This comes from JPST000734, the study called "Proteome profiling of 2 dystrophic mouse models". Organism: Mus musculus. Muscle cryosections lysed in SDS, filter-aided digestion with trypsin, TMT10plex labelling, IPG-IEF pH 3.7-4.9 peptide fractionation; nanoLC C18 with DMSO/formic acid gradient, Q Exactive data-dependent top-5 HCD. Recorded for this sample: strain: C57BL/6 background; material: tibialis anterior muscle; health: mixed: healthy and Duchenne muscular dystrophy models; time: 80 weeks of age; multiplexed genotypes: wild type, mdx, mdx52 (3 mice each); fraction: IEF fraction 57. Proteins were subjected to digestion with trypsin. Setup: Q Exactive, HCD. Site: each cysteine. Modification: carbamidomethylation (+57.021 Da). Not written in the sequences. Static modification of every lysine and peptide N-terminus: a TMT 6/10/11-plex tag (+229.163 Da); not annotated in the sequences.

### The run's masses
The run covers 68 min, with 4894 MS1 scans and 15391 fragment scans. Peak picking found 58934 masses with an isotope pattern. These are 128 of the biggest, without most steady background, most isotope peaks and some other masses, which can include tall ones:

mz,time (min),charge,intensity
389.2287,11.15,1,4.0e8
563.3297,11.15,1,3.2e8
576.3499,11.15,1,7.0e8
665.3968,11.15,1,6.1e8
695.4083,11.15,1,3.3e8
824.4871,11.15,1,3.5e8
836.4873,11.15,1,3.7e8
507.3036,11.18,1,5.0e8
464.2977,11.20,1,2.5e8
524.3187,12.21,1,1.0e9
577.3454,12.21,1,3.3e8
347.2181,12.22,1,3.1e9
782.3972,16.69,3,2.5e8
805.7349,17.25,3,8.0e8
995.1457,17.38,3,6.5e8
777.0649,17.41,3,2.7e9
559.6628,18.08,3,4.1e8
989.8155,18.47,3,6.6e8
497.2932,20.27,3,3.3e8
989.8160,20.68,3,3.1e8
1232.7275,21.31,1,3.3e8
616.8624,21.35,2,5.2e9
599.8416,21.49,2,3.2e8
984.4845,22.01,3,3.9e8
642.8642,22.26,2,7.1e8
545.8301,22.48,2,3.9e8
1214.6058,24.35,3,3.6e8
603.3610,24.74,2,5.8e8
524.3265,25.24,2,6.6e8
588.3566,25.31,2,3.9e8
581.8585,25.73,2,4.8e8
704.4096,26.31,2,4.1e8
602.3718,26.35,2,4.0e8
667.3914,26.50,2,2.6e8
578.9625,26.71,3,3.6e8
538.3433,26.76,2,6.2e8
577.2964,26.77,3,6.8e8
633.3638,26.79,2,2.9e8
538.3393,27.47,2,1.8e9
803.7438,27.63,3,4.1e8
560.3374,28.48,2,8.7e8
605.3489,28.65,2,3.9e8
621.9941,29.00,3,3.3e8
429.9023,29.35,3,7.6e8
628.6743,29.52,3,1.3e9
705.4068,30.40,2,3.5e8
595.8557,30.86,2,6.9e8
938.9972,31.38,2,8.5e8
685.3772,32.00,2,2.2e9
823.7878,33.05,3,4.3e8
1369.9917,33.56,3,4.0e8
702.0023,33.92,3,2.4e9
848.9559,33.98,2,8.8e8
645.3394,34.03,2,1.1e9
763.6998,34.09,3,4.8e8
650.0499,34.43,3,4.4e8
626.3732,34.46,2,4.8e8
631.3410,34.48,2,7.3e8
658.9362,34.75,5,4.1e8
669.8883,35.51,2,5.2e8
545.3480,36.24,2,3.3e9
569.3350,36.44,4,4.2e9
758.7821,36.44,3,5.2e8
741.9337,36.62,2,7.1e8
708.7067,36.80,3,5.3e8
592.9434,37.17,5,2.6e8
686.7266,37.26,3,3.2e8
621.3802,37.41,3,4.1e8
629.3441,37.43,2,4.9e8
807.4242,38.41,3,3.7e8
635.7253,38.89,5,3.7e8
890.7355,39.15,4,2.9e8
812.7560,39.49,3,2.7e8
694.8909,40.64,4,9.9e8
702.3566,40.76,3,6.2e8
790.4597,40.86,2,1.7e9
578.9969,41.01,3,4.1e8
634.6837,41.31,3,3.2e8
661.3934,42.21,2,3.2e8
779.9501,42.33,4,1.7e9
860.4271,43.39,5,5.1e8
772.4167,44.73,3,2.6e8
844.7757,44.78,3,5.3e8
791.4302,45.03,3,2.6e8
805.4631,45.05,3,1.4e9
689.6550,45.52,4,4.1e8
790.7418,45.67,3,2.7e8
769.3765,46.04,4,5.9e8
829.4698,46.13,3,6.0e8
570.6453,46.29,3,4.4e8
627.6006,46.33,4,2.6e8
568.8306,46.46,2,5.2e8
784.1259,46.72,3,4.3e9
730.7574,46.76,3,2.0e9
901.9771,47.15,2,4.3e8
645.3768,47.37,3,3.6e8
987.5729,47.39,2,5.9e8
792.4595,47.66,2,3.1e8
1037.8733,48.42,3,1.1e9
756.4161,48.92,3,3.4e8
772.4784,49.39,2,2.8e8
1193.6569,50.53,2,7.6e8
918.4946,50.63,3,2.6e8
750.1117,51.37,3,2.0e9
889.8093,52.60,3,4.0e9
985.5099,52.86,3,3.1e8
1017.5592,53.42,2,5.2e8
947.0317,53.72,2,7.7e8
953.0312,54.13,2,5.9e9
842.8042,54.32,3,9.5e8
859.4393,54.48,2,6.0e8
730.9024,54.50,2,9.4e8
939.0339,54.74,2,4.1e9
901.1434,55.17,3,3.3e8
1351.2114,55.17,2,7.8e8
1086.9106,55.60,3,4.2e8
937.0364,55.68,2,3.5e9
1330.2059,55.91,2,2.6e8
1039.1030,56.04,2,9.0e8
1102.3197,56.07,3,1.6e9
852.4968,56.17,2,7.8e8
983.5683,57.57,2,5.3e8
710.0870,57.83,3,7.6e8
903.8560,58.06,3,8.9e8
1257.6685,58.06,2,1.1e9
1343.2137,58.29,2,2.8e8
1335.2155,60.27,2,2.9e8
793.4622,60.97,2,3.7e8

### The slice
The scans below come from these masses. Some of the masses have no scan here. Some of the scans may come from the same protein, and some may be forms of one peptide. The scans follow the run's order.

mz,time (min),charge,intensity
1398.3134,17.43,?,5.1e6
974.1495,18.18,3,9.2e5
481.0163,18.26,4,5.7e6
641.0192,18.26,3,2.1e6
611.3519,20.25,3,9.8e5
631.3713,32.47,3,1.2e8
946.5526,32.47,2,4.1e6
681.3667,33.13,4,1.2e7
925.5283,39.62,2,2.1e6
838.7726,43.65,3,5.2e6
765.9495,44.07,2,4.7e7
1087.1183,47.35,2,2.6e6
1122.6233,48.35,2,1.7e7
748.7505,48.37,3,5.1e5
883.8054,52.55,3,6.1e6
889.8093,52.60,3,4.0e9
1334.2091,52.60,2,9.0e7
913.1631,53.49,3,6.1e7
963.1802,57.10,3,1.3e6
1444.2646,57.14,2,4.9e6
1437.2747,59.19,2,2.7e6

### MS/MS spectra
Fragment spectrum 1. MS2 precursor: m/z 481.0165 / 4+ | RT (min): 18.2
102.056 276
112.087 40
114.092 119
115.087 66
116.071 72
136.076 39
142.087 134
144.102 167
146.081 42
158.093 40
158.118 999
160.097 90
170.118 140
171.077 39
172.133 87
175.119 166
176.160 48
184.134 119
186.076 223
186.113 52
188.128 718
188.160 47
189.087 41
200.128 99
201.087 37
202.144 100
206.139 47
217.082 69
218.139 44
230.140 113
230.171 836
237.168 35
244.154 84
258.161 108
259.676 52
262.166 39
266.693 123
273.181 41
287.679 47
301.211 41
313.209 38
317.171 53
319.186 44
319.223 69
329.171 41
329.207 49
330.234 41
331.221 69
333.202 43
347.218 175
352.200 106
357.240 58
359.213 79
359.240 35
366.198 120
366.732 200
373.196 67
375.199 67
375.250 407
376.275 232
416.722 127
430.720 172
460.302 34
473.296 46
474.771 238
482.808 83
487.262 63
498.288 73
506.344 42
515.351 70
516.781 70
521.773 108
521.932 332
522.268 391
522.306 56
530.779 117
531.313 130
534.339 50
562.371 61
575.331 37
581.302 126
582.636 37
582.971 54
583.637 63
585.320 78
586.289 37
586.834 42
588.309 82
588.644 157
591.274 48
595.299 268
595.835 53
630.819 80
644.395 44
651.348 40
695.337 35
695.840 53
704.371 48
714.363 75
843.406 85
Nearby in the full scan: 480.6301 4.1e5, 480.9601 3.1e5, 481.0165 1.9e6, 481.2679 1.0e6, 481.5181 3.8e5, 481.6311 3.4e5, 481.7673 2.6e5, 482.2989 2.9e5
Candidate peptides:
  ERSEELSEAERK - confident, 99%
Source protein: Cytoglobin (Cygb, Q9CX80)
Ion assignments: 376.275 (y1); 266.693 (y2^2); 366.732 (y4^2); 474.771 (y6^2); 531.313 (y7^2); 595.835 (y8^2); 359.213 (b1); 258.161 (b2^2); 366.198 (b4^2); 430.720 (b5^2); 487.262 (b6^2); 530.779 (b7^2); 595.299 (b8^2); 630.819 (b9^2); 695.337 (b10^2); 515.351 (y2-17); 644.395 (y3-17); 522.306 (y7-18^2); 586.834 (y8-18^2); 651.348 (y9-18^2); 498.288 (b2-17); 585.320 (b3-17); 714.363 (b4-17); 843.406 (b5-17); 521.773 (b7-18^2); 522.268 (b7-17^2); 586.289 (b8-18^2); 331.221 (a1); 102.056 (Imm-E); 112.087 (Imm-R-17); 230.171 (cleaved tag); 695.840 (b10^2+i)

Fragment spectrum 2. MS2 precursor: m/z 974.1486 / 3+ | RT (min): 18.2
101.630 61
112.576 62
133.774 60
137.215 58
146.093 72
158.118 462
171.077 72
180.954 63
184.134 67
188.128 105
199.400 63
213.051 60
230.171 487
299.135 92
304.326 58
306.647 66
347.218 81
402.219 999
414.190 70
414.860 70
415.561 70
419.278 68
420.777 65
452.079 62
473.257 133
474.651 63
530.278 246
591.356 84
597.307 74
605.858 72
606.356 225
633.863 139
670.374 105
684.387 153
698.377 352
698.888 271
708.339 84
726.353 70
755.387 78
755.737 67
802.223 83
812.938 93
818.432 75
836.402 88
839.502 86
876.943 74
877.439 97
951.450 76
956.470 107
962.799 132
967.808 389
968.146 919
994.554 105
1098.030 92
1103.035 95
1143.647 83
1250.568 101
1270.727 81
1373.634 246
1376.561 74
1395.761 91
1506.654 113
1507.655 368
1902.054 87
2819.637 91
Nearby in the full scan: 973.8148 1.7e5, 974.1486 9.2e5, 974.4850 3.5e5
Candidate peptides:
  GDAGPAGPKGEPGSPGEN(+0.98)GAPGQM(+15.99)GPR - tentative, 40%
  GDAGPAGPKGEP(+15.99)GSPGENGAPGQMGPR with an M+1 precursor - doubtful, 5%
Source protein: Collagen alpha-1(I) chain (Col1a1, P11087), if the peptide is right
Ion assignments for the leading candidate: 402.219 (b2); 473.257 (b3); 530.278 (b4); 698.377 (b6); 755.387 (b7); 633.863 (b10^2); 1395.761 (b11); 597.307 (y6-64); 1507.655 (y16-18); 1103.035 (y21-18^2); 670.374 (a6); 968.146 (prec-18^3); 299.135 (int GSPG); 230.171 (cleaved tag)

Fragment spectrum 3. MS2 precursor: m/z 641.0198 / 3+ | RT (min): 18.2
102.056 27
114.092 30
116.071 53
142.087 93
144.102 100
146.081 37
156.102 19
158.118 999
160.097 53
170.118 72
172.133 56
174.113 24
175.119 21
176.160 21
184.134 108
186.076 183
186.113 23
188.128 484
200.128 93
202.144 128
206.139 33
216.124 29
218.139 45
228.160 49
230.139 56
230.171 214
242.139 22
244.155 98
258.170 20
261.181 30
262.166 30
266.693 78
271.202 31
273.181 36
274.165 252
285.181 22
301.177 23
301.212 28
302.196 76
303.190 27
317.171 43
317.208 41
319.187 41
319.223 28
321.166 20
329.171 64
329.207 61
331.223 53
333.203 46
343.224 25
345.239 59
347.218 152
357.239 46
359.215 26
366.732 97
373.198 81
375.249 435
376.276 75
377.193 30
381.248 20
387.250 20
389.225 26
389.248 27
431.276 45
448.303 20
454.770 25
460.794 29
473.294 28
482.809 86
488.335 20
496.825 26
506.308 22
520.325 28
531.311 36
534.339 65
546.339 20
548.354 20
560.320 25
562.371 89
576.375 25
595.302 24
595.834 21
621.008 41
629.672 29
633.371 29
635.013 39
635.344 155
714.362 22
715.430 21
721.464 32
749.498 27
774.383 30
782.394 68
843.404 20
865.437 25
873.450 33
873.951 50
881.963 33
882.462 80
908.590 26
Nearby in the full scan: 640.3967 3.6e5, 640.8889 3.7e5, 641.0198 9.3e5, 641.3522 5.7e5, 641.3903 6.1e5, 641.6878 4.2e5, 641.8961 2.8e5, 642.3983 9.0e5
Same neutral mass as scan 1, at another charge and at about the same time. Recurring here: scan 1's b1, b8^2, y1, y2^2, y4^2, y7^2 and y8^2.
Candidate peptides:
  ERSEELSEAERK - fairly confident, 90%
Source protein: Cytoglobin (Cygb, Q9CX80)
Ion assignments: 376.276 (y1); 266.693 (y2^2); 366.732 (y4^2); 531.311 (y7^2); 595.834 (y8^2); 359.215 (b1); 595.302 (b8^2); 715.430 (y4-17); 714.362 (b4-17); 843.404 (b5-17); 635.013 (prec-18^3); 635.344 (prec-17^3); 102.056 (Imm-E); 230.171 (cleaved tag)

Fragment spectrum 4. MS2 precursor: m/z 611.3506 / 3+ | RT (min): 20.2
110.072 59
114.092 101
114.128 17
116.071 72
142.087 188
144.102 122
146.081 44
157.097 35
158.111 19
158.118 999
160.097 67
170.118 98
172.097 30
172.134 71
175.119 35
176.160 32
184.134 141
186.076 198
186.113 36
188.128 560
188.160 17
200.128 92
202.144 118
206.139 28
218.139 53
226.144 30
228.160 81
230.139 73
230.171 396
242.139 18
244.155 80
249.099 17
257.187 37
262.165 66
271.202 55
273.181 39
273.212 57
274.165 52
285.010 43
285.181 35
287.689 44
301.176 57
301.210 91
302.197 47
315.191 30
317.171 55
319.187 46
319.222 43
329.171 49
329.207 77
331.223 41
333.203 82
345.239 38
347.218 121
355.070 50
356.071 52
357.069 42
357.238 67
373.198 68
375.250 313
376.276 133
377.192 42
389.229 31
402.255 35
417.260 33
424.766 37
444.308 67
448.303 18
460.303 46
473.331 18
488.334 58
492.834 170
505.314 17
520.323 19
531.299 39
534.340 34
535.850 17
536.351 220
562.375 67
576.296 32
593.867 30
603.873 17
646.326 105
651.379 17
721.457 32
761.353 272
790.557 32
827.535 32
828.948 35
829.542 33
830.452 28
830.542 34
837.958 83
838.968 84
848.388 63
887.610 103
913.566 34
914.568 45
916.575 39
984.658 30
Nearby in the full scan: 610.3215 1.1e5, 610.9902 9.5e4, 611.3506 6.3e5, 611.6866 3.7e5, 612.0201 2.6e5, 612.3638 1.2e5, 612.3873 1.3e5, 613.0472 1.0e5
Candidate peptides:
  ATEDDSPPGKK - confident, 99%
Source protein: Poly [ADP-ribose] polymerase 2 (Parp2, O88554)
Ion assignments: 376.276 (y1); 790.557 (y3); 887.610 (y4); 444.308 (y4^2); 984.658 (y5); 492.834 (y5^2); 536.351 (y6^2); 593.867 (y7^2); 651.379 (y8^2); 301.210 (b1); 402.255 (b2); 531.299 (b3); 646.326 (b4); 761.353 (b5); 848.388 (b6); 273.212 (a1); 230.171 (cleaved tag)

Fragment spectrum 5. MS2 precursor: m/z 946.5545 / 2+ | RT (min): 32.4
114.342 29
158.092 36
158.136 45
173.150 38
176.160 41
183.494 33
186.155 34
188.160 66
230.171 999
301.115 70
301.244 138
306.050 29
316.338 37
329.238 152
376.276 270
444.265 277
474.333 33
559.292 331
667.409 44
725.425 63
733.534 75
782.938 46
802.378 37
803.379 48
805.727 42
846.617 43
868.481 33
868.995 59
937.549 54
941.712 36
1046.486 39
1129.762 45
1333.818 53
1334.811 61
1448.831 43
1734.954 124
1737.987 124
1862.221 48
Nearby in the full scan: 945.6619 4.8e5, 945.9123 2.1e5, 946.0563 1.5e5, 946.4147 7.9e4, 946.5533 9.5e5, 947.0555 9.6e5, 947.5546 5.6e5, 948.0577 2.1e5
Candidate peptides:
  VDDNEE(+14.02)TIKK - fairly confident, 85%
Source protein: Adenylate kinase isoenzyme 1 (Ak1, Q9R0Y5)
Ion assignments: 376.276 (y1); 733.534 (y2); 846.617 (y3); 1333.818 (y7); 667.409 (y7^2); 1448.831 (y8); 329.238 (b1); 444.265 (b2); 559.292 (b3); 802.378 (b5); 1046.486 (b7); 301.244 (a1); 937.549 (prec-18^2); 230.171 (cleaved tag); 1334.811 (y7+i)

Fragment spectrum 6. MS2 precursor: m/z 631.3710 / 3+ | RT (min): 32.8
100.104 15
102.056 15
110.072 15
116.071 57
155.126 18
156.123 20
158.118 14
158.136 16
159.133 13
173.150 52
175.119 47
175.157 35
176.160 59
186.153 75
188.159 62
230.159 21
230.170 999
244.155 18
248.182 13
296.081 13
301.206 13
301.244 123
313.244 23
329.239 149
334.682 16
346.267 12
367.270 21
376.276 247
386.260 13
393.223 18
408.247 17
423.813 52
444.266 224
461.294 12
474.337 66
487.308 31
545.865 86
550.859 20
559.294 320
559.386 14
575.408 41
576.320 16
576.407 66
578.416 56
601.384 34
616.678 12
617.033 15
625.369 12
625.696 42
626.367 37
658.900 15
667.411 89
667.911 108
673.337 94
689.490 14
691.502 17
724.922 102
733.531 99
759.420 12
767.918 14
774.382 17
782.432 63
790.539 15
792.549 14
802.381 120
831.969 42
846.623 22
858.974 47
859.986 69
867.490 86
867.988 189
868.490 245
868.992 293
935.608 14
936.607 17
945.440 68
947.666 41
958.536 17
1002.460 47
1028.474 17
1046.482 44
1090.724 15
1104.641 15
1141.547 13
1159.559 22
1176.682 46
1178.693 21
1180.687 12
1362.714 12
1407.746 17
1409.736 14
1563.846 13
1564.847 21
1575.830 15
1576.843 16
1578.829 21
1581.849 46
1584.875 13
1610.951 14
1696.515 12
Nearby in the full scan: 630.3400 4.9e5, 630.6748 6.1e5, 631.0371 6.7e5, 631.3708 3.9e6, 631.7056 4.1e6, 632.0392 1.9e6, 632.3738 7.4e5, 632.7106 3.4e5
The same neutral mass as scan 5, in a different charge state and at about the same time. Recurring here: that scan's b2, b3, b5, b7, y1, y2, y3 and y7^2.
Candidate peptides:
  VDDNEE(+14.02)TIKK - fairly confident, 90%
Source protein: Adenylate kinase isoenzyme 1 (Ak1, Q9R0Y5)
Ion assignments: 376.276 (y1); 733.531 (y2); 367.270 (y2^2); 846.623 (y3); 423.813 (y3^2); 947.666 (y4); 474.337 (y4^2); 1090.724 (y5); 545.865 (y5^2); 667.411 (y7^2); 724.922 (y8^2); 1563.846 (y9); 782.432 (y9^2); 329.239 (b1); 444.266 (b2); 559.294 (b3); 673.337 (b4); 802.381 (b5); 945.440 (b6); 1046.482 (b7); 1159.559 (b8); 601.384 (y6-18^2); 658.900 (y7-17^2); 1028.474 (b7-18); 1141.547 (b8-18); 301.244 (a1); 774.382 (a5); 625.369 (prec-18^3); 625.696 (prec-17^3); 102.056 (Imm-E); 230.170 (cleaved tag); 667.911 (y7^2+i); 1564.847 (y9+i)

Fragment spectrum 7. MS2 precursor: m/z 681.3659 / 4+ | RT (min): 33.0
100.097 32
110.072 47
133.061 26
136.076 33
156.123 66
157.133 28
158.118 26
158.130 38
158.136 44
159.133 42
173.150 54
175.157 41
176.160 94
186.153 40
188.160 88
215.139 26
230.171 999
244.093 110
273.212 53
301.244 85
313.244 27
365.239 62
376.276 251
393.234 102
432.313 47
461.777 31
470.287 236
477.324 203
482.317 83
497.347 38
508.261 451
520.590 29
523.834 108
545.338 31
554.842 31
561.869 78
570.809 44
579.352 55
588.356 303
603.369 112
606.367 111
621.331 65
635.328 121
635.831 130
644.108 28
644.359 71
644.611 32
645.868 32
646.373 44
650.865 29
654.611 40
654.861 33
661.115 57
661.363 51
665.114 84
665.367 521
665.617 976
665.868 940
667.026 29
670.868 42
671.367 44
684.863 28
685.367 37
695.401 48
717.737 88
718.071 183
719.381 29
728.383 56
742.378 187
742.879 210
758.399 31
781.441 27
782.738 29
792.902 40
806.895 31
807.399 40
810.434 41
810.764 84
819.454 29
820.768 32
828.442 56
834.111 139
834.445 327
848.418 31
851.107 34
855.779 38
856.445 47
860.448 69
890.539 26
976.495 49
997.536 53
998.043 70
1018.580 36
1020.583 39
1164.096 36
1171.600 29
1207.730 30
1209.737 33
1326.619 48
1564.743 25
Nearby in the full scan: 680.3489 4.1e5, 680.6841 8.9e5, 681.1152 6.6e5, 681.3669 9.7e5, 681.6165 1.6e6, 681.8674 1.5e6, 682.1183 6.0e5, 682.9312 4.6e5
Candidate peptides:
  YDGKW(+31.99)EVDEM(+15.99)KETK - fairly confident, 90%
Source protein: Calnexin (Canx, P35564)
Ion assignments: 376.276 (y1); 477.324 (y2); 606.367 (y3); 482.317 (y4^2); 393.234 (b1); 508.261 (b2); 461.777 (b4^2); 570.809 (b5^2); 635.328 (b6^2); 684.863 (b7^2); 742.378 (b8^2); 806.895 (b9^2); 588.356 (y3-18); 365.239 (a1); 665.367 (prec-64^4); 136.076 (Imm-Y); 230.171 (cleaved tag); 635.831 (b6^2+i); 665.617 (prec-64^4+i); 665.868 (prec-64^4+2i); 685.367 (b7^2+i); 742.879 (b8^2+i); 807.399 (b9^2+i)

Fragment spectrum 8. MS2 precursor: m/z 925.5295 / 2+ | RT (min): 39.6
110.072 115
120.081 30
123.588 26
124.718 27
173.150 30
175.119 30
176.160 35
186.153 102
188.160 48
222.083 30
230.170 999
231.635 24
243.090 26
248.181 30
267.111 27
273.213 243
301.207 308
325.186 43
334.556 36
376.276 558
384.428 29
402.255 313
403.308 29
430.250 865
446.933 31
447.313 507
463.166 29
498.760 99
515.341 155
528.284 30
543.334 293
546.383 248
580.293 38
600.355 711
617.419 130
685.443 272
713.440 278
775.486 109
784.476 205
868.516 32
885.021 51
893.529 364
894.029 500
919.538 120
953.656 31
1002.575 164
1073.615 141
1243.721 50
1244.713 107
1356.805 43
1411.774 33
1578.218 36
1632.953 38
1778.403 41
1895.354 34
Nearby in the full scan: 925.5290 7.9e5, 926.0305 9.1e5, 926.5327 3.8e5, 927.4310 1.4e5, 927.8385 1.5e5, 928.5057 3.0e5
Candidate peptides:
  AEIGIAM(+15.99)GSGTAVAK - confident, 99%
Source protein: Sarcoplasmic/endoplasmic reticulum calcium ATPase 1 (Atp2a1, Q8R429) (or a close relative)
Ion assignments: 376.276 (y1); 447.313 (y2); 546.383 (y3); 617.419 (y4); 775.486 (y6); 919.538 (y8); 301.207 (b1); 430.250 (b2); 543.334 (b3); 600.355 (b4); 713.440 (b5); 784.476 (b6); 1002.575 (y9-64); 1073.615 (y10-64); 1243.721 (y12-64); 1356.805 (y13-64); 273.213 (a1); 402.255 (a2); 515.341 (a3); 685.443 (a5); 893.529 (prec-64^2); 230.170 (cleaved tag); 894.029 (prec-64^2+i)

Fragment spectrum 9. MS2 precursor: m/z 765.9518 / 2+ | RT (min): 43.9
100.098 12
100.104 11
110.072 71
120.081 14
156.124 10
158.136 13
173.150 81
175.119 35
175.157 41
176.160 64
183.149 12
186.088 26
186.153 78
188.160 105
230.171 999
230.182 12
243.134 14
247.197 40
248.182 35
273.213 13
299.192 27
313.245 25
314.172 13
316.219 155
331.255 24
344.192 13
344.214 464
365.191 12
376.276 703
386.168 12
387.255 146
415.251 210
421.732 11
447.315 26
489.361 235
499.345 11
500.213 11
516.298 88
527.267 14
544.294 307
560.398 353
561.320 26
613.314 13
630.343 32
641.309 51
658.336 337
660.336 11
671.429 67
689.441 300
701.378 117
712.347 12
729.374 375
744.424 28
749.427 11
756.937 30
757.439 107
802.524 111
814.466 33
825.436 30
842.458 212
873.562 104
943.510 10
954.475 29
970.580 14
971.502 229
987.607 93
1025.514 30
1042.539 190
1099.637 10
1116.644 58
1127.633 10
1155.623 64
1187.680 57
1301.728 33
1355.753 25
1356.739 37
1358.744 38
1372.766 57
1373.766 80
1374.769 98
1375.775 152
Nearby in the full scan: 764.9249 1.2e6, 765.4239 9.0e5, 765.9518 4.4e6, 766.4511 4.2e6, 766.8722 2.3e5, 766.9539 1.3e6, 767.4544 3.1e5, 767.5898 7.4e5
Candidate peptides:
  NAENAIEALK - confident, 99%
Source protein: Sarcoplasmic/endoplasmic reticulum calcium ATPase 1 (Atp2a1, Q8R429) (or a close relative)
Ion assignments: 376.276 (y1); 489.361 (y2); 560.398 (y3); 689.441 (y4); 802.524 (y5); 873.562 (y6); 987.607 (y7); 1116.644 (y8); 1187.680 (y9); 344.214 (b1); 415.251 (b2); 544.294 (b3); 658.336 (b4); 729.374 (b5); 842.458 (b6); 971.502 (b7); 1042.539 (b8); 1155.623 (b9); 671.429 (y4-18); 970.580 (y7-17); 527.267 (b3-17); 641.309 (b4-17); 712.347 (b5-17); 825.436 (b6-17); 954.475 (b7-17); 1025.514 (b8-17); 316.219 (a1); 387.255 (a2); 516.298 (a3); 630.343 (a4); 701.378 (a5); 814.466 (a6); 943.510 (a7); 1127.633 (a9); 756.937 (prec-18^2); 757.439 (prec-17^2); 186.088 (int NA); 243.134 (int IE); 314.172 (int AIE); 386.168 (int AENA); 230.171 (cleaved tag)

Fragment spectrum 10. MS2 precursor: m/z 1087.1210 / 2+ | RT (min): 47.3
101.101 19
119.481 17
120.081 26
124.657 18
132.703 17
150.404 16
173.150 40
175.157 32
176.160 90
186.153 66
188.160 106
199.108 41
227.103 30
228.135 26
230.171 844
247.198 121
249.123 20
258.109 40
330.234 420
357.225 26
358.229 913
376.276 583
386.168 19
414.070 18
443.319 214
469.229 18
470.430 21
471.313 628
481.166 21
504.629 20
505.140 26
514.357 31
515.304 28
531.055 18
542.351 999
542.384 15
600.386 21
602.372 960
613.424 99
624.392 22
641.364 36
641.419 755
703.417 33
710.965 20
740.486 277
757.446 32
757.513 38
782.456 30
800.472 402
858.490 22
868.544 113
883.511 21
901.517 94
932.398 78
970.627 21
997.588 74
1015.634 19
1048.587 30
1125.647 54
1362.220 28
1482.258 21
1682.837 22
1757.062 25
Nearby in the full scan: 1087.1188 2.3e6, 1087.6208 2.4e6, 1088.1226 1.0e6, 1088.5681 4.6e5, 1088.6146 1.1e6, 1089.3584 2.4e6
Candidate peptides:
  QIAVVQEQFTPTPEK - confident, 99%
Source protein: Citramalyl-CoA lyase, mitochondrial (Clybl, Q8R4N0)
Ion assignments: 376.276 (y1); 602.372 (y3); 703.417 (y4); 800.472 (y5); 901.517 (y6); 1048.587 (y7); 358.229 (b1); 471.313 (b2); 542.351 (b3); 641.419 (b4); 740.486 (b5); 868.544 (b6); 997.588 (b7); 1125.647 (b8); 782.456 (y5-18); 883.511 (y6-18); 624.392 (b4-17); 330.234 (a1); 443.319 (a2); 514.357 (a3); 613.424 (a4); 199.108 (int TP); 227.103 (int PE); 228.135 (int VQ); 249.123 (int FT); 258.109 (int QE); 386.168 (int QEQ); 120.081 (Imm-F); 230.171 (cleaved tag)

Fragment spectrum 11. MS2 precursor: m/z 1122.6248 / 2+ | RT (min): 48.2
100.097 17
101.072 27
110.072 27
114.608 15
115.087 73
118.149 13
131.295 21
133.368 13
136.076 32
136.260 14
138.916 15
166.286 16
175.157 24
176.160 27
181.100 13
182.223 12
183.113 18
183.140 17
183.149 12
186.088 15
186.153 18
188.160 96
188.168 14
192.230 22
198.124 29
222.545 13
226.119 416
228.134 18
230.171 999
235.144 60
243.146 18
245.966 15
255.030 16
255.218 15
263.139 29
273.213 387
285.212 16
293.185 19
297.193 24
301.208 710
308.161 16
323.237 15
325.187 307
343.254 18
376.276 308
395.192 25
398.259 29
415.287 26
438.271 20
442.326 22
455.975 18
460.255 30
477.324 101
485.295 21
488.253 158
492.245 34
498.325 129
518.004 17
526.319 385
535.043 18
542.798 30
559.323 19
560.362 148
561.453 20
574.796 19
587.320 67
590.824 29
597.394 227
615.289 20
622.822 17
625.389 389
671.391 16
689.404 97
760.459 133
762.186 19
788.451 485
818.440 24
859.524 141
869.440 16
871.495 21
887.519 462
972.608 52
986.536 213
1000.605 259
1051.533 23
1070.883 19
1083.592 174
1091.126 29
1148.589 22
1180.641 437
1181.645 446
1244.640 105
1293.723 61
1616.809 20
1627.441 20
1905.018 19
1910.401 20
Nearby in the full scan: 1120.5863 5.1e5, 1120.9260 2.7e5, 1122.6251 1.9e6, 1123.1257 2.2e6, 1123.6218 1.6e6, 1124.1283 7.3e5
Candidate peptides:
  APQVYVLPPPAEEM(+15.99)TK - confident, 99%
Source protein: Ig gamma-2A chain C region secreted form (P01864)
Ion assignments: 376.276 (y1); 477.324 (y2); 1244.640 (y9); 622.822 (y9^2); 301.208 (b1); 398.259 (b2); 526.319 (b3); 625.389 (b4); 788.451 (b5); 887.519 (b6); 1000.605 (b7); 560.362 (y3-64); 689.404 (y4-64); 986.536 (y7-64); 1083.592 (y8-64); 1180.641 (y9-64); 590.824 (y9-64^2); 1293.723 (y10-64); 273.213 (a1); 498.325 (a3); 597.394 (a4); 760.459 (a5); 859.524 (a6); 972.608 (a7); 198.124 (int PQ-28); 226.119 (int PQ); 228.134 (int QV); 235.144 (int VY-28); 263.139 (int VY); 325.187 (int PQV); 395.192 (int PPAE); 488.253 (int PQVY); 492.245 (int PPPAE); 587.320 (int PQVYV); 101.072 (Imm-Q); 136.076 (Imm-Y); 230.171 (cleaved tag); 1181.645 (y9-64+i)

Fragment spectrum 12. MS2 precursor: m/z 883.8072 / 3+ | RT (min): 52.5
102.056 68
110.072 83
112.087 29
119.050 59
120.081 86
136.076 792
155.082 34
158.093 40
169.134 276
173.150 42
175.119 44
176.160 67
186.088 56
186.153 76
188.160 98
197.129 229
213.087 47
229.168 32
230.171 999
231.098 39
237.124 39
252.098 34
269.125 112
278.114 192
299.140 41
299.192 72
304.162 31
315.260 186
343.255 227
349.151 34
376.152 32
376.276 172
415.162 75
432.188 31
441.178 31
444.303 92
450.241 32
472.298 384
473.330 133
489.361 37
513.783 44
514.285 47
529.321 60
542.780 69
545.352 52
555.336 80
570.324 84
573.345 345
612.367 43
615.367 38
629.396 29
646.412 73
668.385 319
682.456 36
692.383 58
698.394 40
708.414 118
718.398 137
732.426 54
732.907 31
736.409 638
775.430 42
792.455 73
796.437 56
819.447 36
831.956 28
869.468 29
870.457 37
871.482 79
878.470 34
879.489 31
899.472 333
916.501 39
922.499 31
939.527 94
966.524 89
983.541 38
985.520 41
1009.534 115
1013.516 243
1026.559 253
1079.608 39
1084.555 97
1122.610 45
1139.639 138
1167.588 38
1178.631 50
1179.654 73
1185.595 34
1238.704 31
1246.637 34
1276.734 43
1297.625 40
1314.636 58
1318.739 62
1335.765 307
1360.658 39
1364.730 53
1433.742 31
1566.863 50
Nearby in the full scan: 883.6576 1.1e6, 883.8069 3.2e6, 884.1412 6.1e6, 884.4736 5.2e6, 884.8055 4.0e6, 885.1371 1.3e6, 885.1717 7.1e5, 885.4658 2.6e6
Candidate peptides:
  LETYYNATEPVISFYD(-18.01)KR - fairly confident, 90%
Source protein: Adenylate kinase isoenzyme 1 (Ak1, Q9R0Y5)
Ion assignments: 175.119 (y1); 629.396 (y3); 792.455 (y4); 939.527 (y5); 1026.559 (y6); 513.783 (y6^2); 1139.639 (y7); 570.324 (y7^2); 1238.704 (y8); 1335.765 (y9); 668.385 (y9^2); 732.907 (y10^2); 343.255 (b1); 472.298 (b2); 573.345 (b3); 736.409 (b4); 899.472 (b5); 1013.516 (b6); 1084.555 (b7); 1185.595 (b8); 1314.636 (b9); 158.093 (y1-17); 612.367 (y3-17); 775.430 (y4-17); 922.499 (y5-17); 1009.534 (y6-17); 1122.610 (y7-17); 1318.739 (y9-17); 555.336 (b3-18); 718.398 (b4-18); 1167.588 (b8-18); 1297.625 (b9-17); 315.260 (a1); 444.303 (a2); 545.352 (a3); 708.414 (a4); 871.482 (a5); 985.520 (a6); 169.134 (int PV-28); 186.088 (int NA); 197.129 (int PV); 213.087 (int ET-18); 231.098 (int ET); 278.114 (int YN); 349.151 (int YNA); 441.178 (int YYN); 102.056 (Imm-E); 112.087 (Imm-R-17); 120.081 (Imm-F); 136.076 (Imm-Y); 230.171 (cleaved tag); 514.285 (y6^2+i)

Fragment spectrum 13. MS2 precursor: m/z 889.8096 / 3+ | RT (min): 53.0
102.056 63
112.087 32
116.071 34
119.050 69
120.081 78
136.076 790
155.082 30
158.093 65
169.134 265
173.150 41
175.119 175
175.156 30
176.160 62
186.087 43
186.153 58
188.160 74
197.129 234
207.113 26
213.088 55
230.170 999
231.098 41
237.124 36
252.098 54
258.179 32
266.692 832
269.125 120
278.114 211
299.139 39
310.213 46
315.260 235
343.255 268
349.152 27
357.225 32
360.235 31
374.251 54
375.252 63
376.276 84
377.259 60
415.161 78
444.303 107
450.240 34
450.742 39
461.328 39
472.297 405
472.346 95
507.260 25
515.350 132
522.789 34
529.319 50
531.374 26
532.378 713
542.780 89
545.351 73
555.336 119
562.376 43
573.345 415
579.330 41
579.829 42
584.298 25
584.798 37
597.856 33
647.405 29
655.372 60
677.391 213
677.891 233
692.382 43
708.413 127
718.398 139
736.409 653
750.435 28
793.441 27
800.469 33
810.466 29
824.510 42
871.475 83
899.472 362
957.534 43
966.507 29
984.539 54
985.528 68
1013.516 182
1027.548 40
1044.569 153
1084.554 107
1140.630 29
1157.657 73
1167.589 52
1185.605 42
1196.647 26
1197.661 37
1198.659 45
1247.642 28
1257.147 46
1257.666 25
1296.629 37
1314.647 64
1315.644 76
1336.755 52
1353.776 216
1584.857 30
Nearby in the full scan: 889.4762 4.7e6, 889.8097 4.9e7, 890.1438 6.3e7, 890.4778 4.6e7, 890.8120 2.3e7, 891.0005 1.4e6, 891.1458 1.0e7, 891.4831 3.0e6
Against scan 12, this peptide measures about 18.01 Da heavier. Shared peaks include scan 12's b3, b4, b5, b6, b7, b8, b9 and y1. Moved by the same mass, divided by the ion's charge: scan 12's y3 to 647.405, y4 to 810.466, y5 to 957.534, y6 to 1044.569, y6^2 to 522.789.
Candidate peptides:
  LETYYNATEPVISFYDKR - confident, 99%
Source protein: Adenylate kinase isoenzyme 1 (Ak1, Q9R0Y5)
Ion assignments: 175.119 (y1); 532.378 (y2); 266.692 (y2^2); 647.405 (y3); 810.466 (y4); 957.534 (y5); 1044.569 (y6); 522.789 (y6^2); 1157.657 (y7); 579.330 (y7^2); 1353.776 (y9); 677.391 (y9^2); 966.507 (y14^2); 343.255 (b1); 472.297 (b2); 573.345 (b3); 736.409 (b4); 899.472 (b5); 1013.516 (b6); 1084.554 (b7); 1185.605 (b8); 1314.647 (b9); 158.093 (y1-17); 515.350 (y2-17); 258.179 (y2-17^2); 793.441 (y4-17); 1027.548 (y6-17); 1140.630 (y7-17); 1336.755 (y9-17); 555.336 (b3-18); 718.398 (b4-18); 1167.589 (b8-18); 1296.629 (b9-18); 315.260 (a1); 444.303 (a2); 545.351 (a3); 708.413 (a4); 871.475 (a5); 169.134 (int PV-28); 186.087 (int NA); 197.129 (int PV); 213.088 (int ET-18); 231.098 (int ET); 278.114 (int YN); 310.213 (int PVI); 349.152 (int YNA); 102.056 (Imm-E); 112.087 (Imm-R-17); 120.081 (Imm-F); 136.076 (Imm-Y); 230.170 (cleaved tag); 579.829 (y7^2+i); 677.891 (y9^2+i); 1315.644 (b9+i)

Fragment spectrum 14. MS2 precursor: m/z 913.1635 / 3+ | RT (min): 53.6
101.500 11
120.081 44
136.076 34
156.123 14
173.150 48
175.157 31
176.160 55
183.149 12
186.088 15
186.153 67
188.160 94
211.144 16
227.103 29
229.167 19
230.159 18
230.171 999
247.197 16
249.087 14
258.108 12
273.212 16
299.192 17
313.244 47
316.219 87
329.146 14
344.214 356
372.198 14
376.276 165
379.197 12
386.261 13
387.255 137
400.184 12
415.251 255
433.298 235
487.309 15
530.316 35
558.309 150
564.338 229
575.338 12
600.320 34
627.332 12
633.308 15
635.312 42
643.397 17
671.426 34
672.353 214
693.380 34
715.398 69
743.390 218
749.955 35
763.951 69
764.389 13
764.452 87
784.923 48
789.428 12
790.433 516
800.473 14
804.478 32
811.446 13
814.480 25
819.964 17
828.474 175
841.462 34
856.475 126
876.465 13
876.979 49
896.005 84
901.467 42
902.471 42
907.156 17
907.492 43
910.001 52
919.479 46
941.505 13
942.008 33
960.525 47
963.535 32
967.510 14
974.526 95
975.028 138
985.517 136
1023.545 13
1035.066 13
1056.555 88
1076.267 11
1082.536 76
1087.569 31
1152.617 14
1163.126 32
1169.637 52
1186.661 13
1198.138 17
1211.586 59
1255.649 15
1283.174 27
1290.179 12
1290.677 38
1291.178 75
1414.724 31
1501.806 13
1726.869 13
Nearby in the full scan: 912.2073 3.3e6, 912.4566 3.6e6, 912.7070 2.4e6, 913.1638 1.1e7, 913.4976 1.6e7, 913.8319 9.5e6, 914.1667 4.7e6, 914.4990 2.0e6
Against scan 9, the neutral mass is about 1206.58 Da heavier. Shared peaks include scan 9's b1, b2 and y1.
Candidate peptides:
  NAE(+14.02)NAIEALKEYEPEMGK - fairly confident, 90%
Source protein: Sarcoplasmic/endoplasmic reticulum calcium ATPase 1 (Atp2a1, Q8R429) (or a close relative)
Ion assignments: 376.276 (y1); 433.298 (y2); 564.338 (y3); 693.380 (y4); 790.433 (y5); 919.479 (y6); 1082.536 (y7); 1211.586 (y8); 784.923 (y9^2); 841.462 (y10^2); 876.979 (y11^2); 941.505 (y12^2); 344.214 (b1); 415.251 (b2); 558.309 (b3); 672.353 (b4); 743.390 (b5); 856.475 (b6); 985.517 (b7); 1056.555 (b8); 1169.637 (b9); 763.951 (b10^2); 828.474 (b11^2); 910.001 (b12^2); 974.526 (b13^2); 1087.569 (b15^2); 901.467 (y6-18); 967.510 (b7-18); 1152.617 (b9-17); 819.964 (b11-17^2); 316.219 (a1); 387.255 (a2); 530.316 (a3); 715.398 (a5); 907.156 (prec-18^3); 907.492 (prec-17^3); 186.088 (int NA); 227.103 (int EP); 258.108 (int E(+14.02)N); 329.146 (int AE(+14.02)N); 400.184 (int AE(+14.02)NA); 487.309 (int KE); 671.426 (int EALK); 136.076 (Imm-Y); 230.171 (cleaved tag); 764.452 (b10^2+i); 902.471 (y6-18+i); 975.028 (b13^2+i)

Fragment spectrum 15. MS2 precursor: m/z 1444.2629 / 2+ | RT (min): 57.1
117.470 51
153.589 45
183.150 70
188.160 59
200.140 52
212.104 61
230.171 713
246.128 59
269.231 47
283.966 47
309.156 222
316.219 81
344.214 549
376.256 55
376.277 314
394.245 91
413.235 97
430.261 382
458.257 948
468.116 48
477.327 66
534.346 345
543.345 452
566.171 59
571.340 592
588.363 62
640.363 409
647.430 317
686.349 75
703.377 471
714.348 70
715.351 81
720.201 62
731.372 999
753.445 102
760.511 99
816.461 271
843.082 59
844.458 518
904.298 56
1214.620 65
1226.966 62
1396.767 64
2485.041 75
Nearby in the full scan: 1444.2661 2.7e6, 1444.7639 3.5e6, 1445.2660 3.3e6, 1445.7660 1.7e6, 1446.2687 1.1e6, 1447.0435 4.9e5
Candidate peptides:
  NNLCLPICPPNIESM(+15.99)EILGTK - confident, 99%
Source protein: Lymphocyte antigen 6A-2/6E-1 (Ly6a, P05533)
Ion assignments: 376.277 (y1); 477.327 (y2); 534.346 (y3); 647.430 (y4); 760.511 (y5); 344.214 (b1); 458.257 (b2); 571.340 (b3); 731.372 (b4); 844.458 (b5); 1214.620 (b8); 714.348 (b4-17); 316.219 (a1); 430.261 (a2); 543.345 (a3); 703.377 (a4); 816.461 (a5); 212.104 (int PN); 309.156 (int PPN); 230.171 (cleaved tag)

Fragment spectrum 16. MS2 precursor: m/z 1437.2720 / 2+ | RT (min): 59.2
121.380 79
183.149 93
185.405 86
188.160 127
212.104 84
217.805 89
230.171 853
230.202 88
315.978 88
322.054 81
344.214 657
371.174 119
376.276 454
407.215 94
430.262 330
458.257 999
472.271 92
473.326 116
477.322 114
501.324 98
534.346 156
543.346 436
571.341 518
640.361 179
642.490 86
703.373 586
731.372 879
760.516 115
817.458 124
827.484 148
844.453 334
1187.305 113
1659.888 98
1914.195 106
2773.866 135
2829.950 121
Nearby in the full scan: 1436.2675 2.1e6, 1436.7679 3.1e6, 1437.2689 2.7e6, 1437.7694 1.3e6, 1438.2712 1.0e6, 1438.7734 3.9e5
Candidate peptides:
  NNLCLPICPPNIESMEILGTK with an M+2 precursor - fairly confident, 90%
Source protein: Lymphocyte antigen 6A-2/6E-1 (Ly6a, P05533)
Ion assignments: 376.276 (y1); 477.322 (y2); 534.346 (y3); 760.516 (y5); 344.214 (b1); 458.257 (b2); 571.341 (b3); 731.372 (b4); 844.453 (b5); 430.262 (a2); 543.346 (a3); 703.373 (a4); 212.104 (int PN); 371.174 (int CLP); 230.171 (cleaved tag)

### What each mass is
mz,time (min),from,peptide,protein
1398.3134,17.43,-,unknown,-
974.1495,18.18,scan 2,GDAGPAGPKGEPGSPGEN(+0.98)GAPGQM(+15.99)GPR (only a guess),"Col1a1, if the peptide is right"
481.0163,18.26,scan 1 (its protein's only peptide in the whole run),ERSEELSEAERK,Cygb (rests on one peptide)
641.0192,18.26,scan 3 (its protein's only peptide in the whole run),ERSEELSEAERK,Cygb (rests on one peptide)
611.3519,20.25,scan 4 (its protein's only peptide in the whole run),ATEDDSPPGKK,Parp2 (rests on one peptide)
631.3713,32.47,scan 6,VDDNEE(+14.02)TIKK,Ak1
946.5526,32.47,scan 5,VDDNEE(+14.02)TIKK,Ak1
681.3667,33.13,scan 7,YDGKW(+31.99)EVDEM(+15.99)KETK,Canx
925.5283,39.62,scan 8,AEIGIAM(+15.99)GSGTAVAK,Atp2a1 (or a close relative)
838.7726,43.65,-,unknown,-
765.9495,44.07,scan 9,NAENAIEALK,Atp2a1 (or a close relative)
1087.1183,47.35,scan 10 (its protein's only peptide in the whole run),QIAVVQEQFTPTPEK,Clybl (rests on one peptide)
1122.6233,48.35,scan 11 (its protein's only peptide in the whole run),APQVYVLPPPAEEM(+15.99)TK,Ig gamma-2A chain C region secreted form (P01864) (rests on one peptide)
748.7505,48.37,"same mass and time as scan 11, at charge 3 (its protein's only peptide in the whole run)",APQVYVLPPPAEEM(+15.99)TK,Ig gamma-2A chain C region secreted form (P01864) (rests on one peptide)
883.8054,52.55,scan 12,LETYYNATEPVISFYD(-18.01)KR,Ak1
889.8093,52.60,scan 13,LETYYNATEPVISFYDKR,Ak1
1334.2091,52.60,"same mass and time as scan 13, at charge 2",LETYYNATEPVISFYDKR,Ak1
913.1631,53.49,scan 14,NAE(+14.02)NAIEALKEYEPEMGK,Atp2a1 (or a close relative)
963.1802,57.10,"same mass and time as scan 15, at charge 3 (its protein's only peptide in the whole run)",NNLCLPICPPNIESM(+15.99)EILGTK,Ly6a (rests on one peptide)
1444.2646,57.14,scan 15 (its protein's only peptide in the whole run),NNLCLPICPPNIESM(+15.99)EILGTK,Ly6a (rests on one peptide)
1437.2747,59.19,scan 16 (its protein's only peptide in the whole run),NNLCLPICPPNIESMEILGTK with an M+2 precursor,Ly6a (rests on one peptide)

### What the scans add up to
- Scans 5, 6, 12 and 13: 2 peptides of Adenylate kinase isoenzyme 1 (Ak1, Q9R0Y5). These scans cover residues 139-148 and 150-167 of its 194 residues.
- Scans 8, 9 and 14: 3 peptides of Sarcoplasmic/endoplasmic reticulum calcium ATPase 1 (Atp2a1, Q8R429). These scans cover residues 111-128 and 714-728 of its 994 residues. Each could also come from a close relative.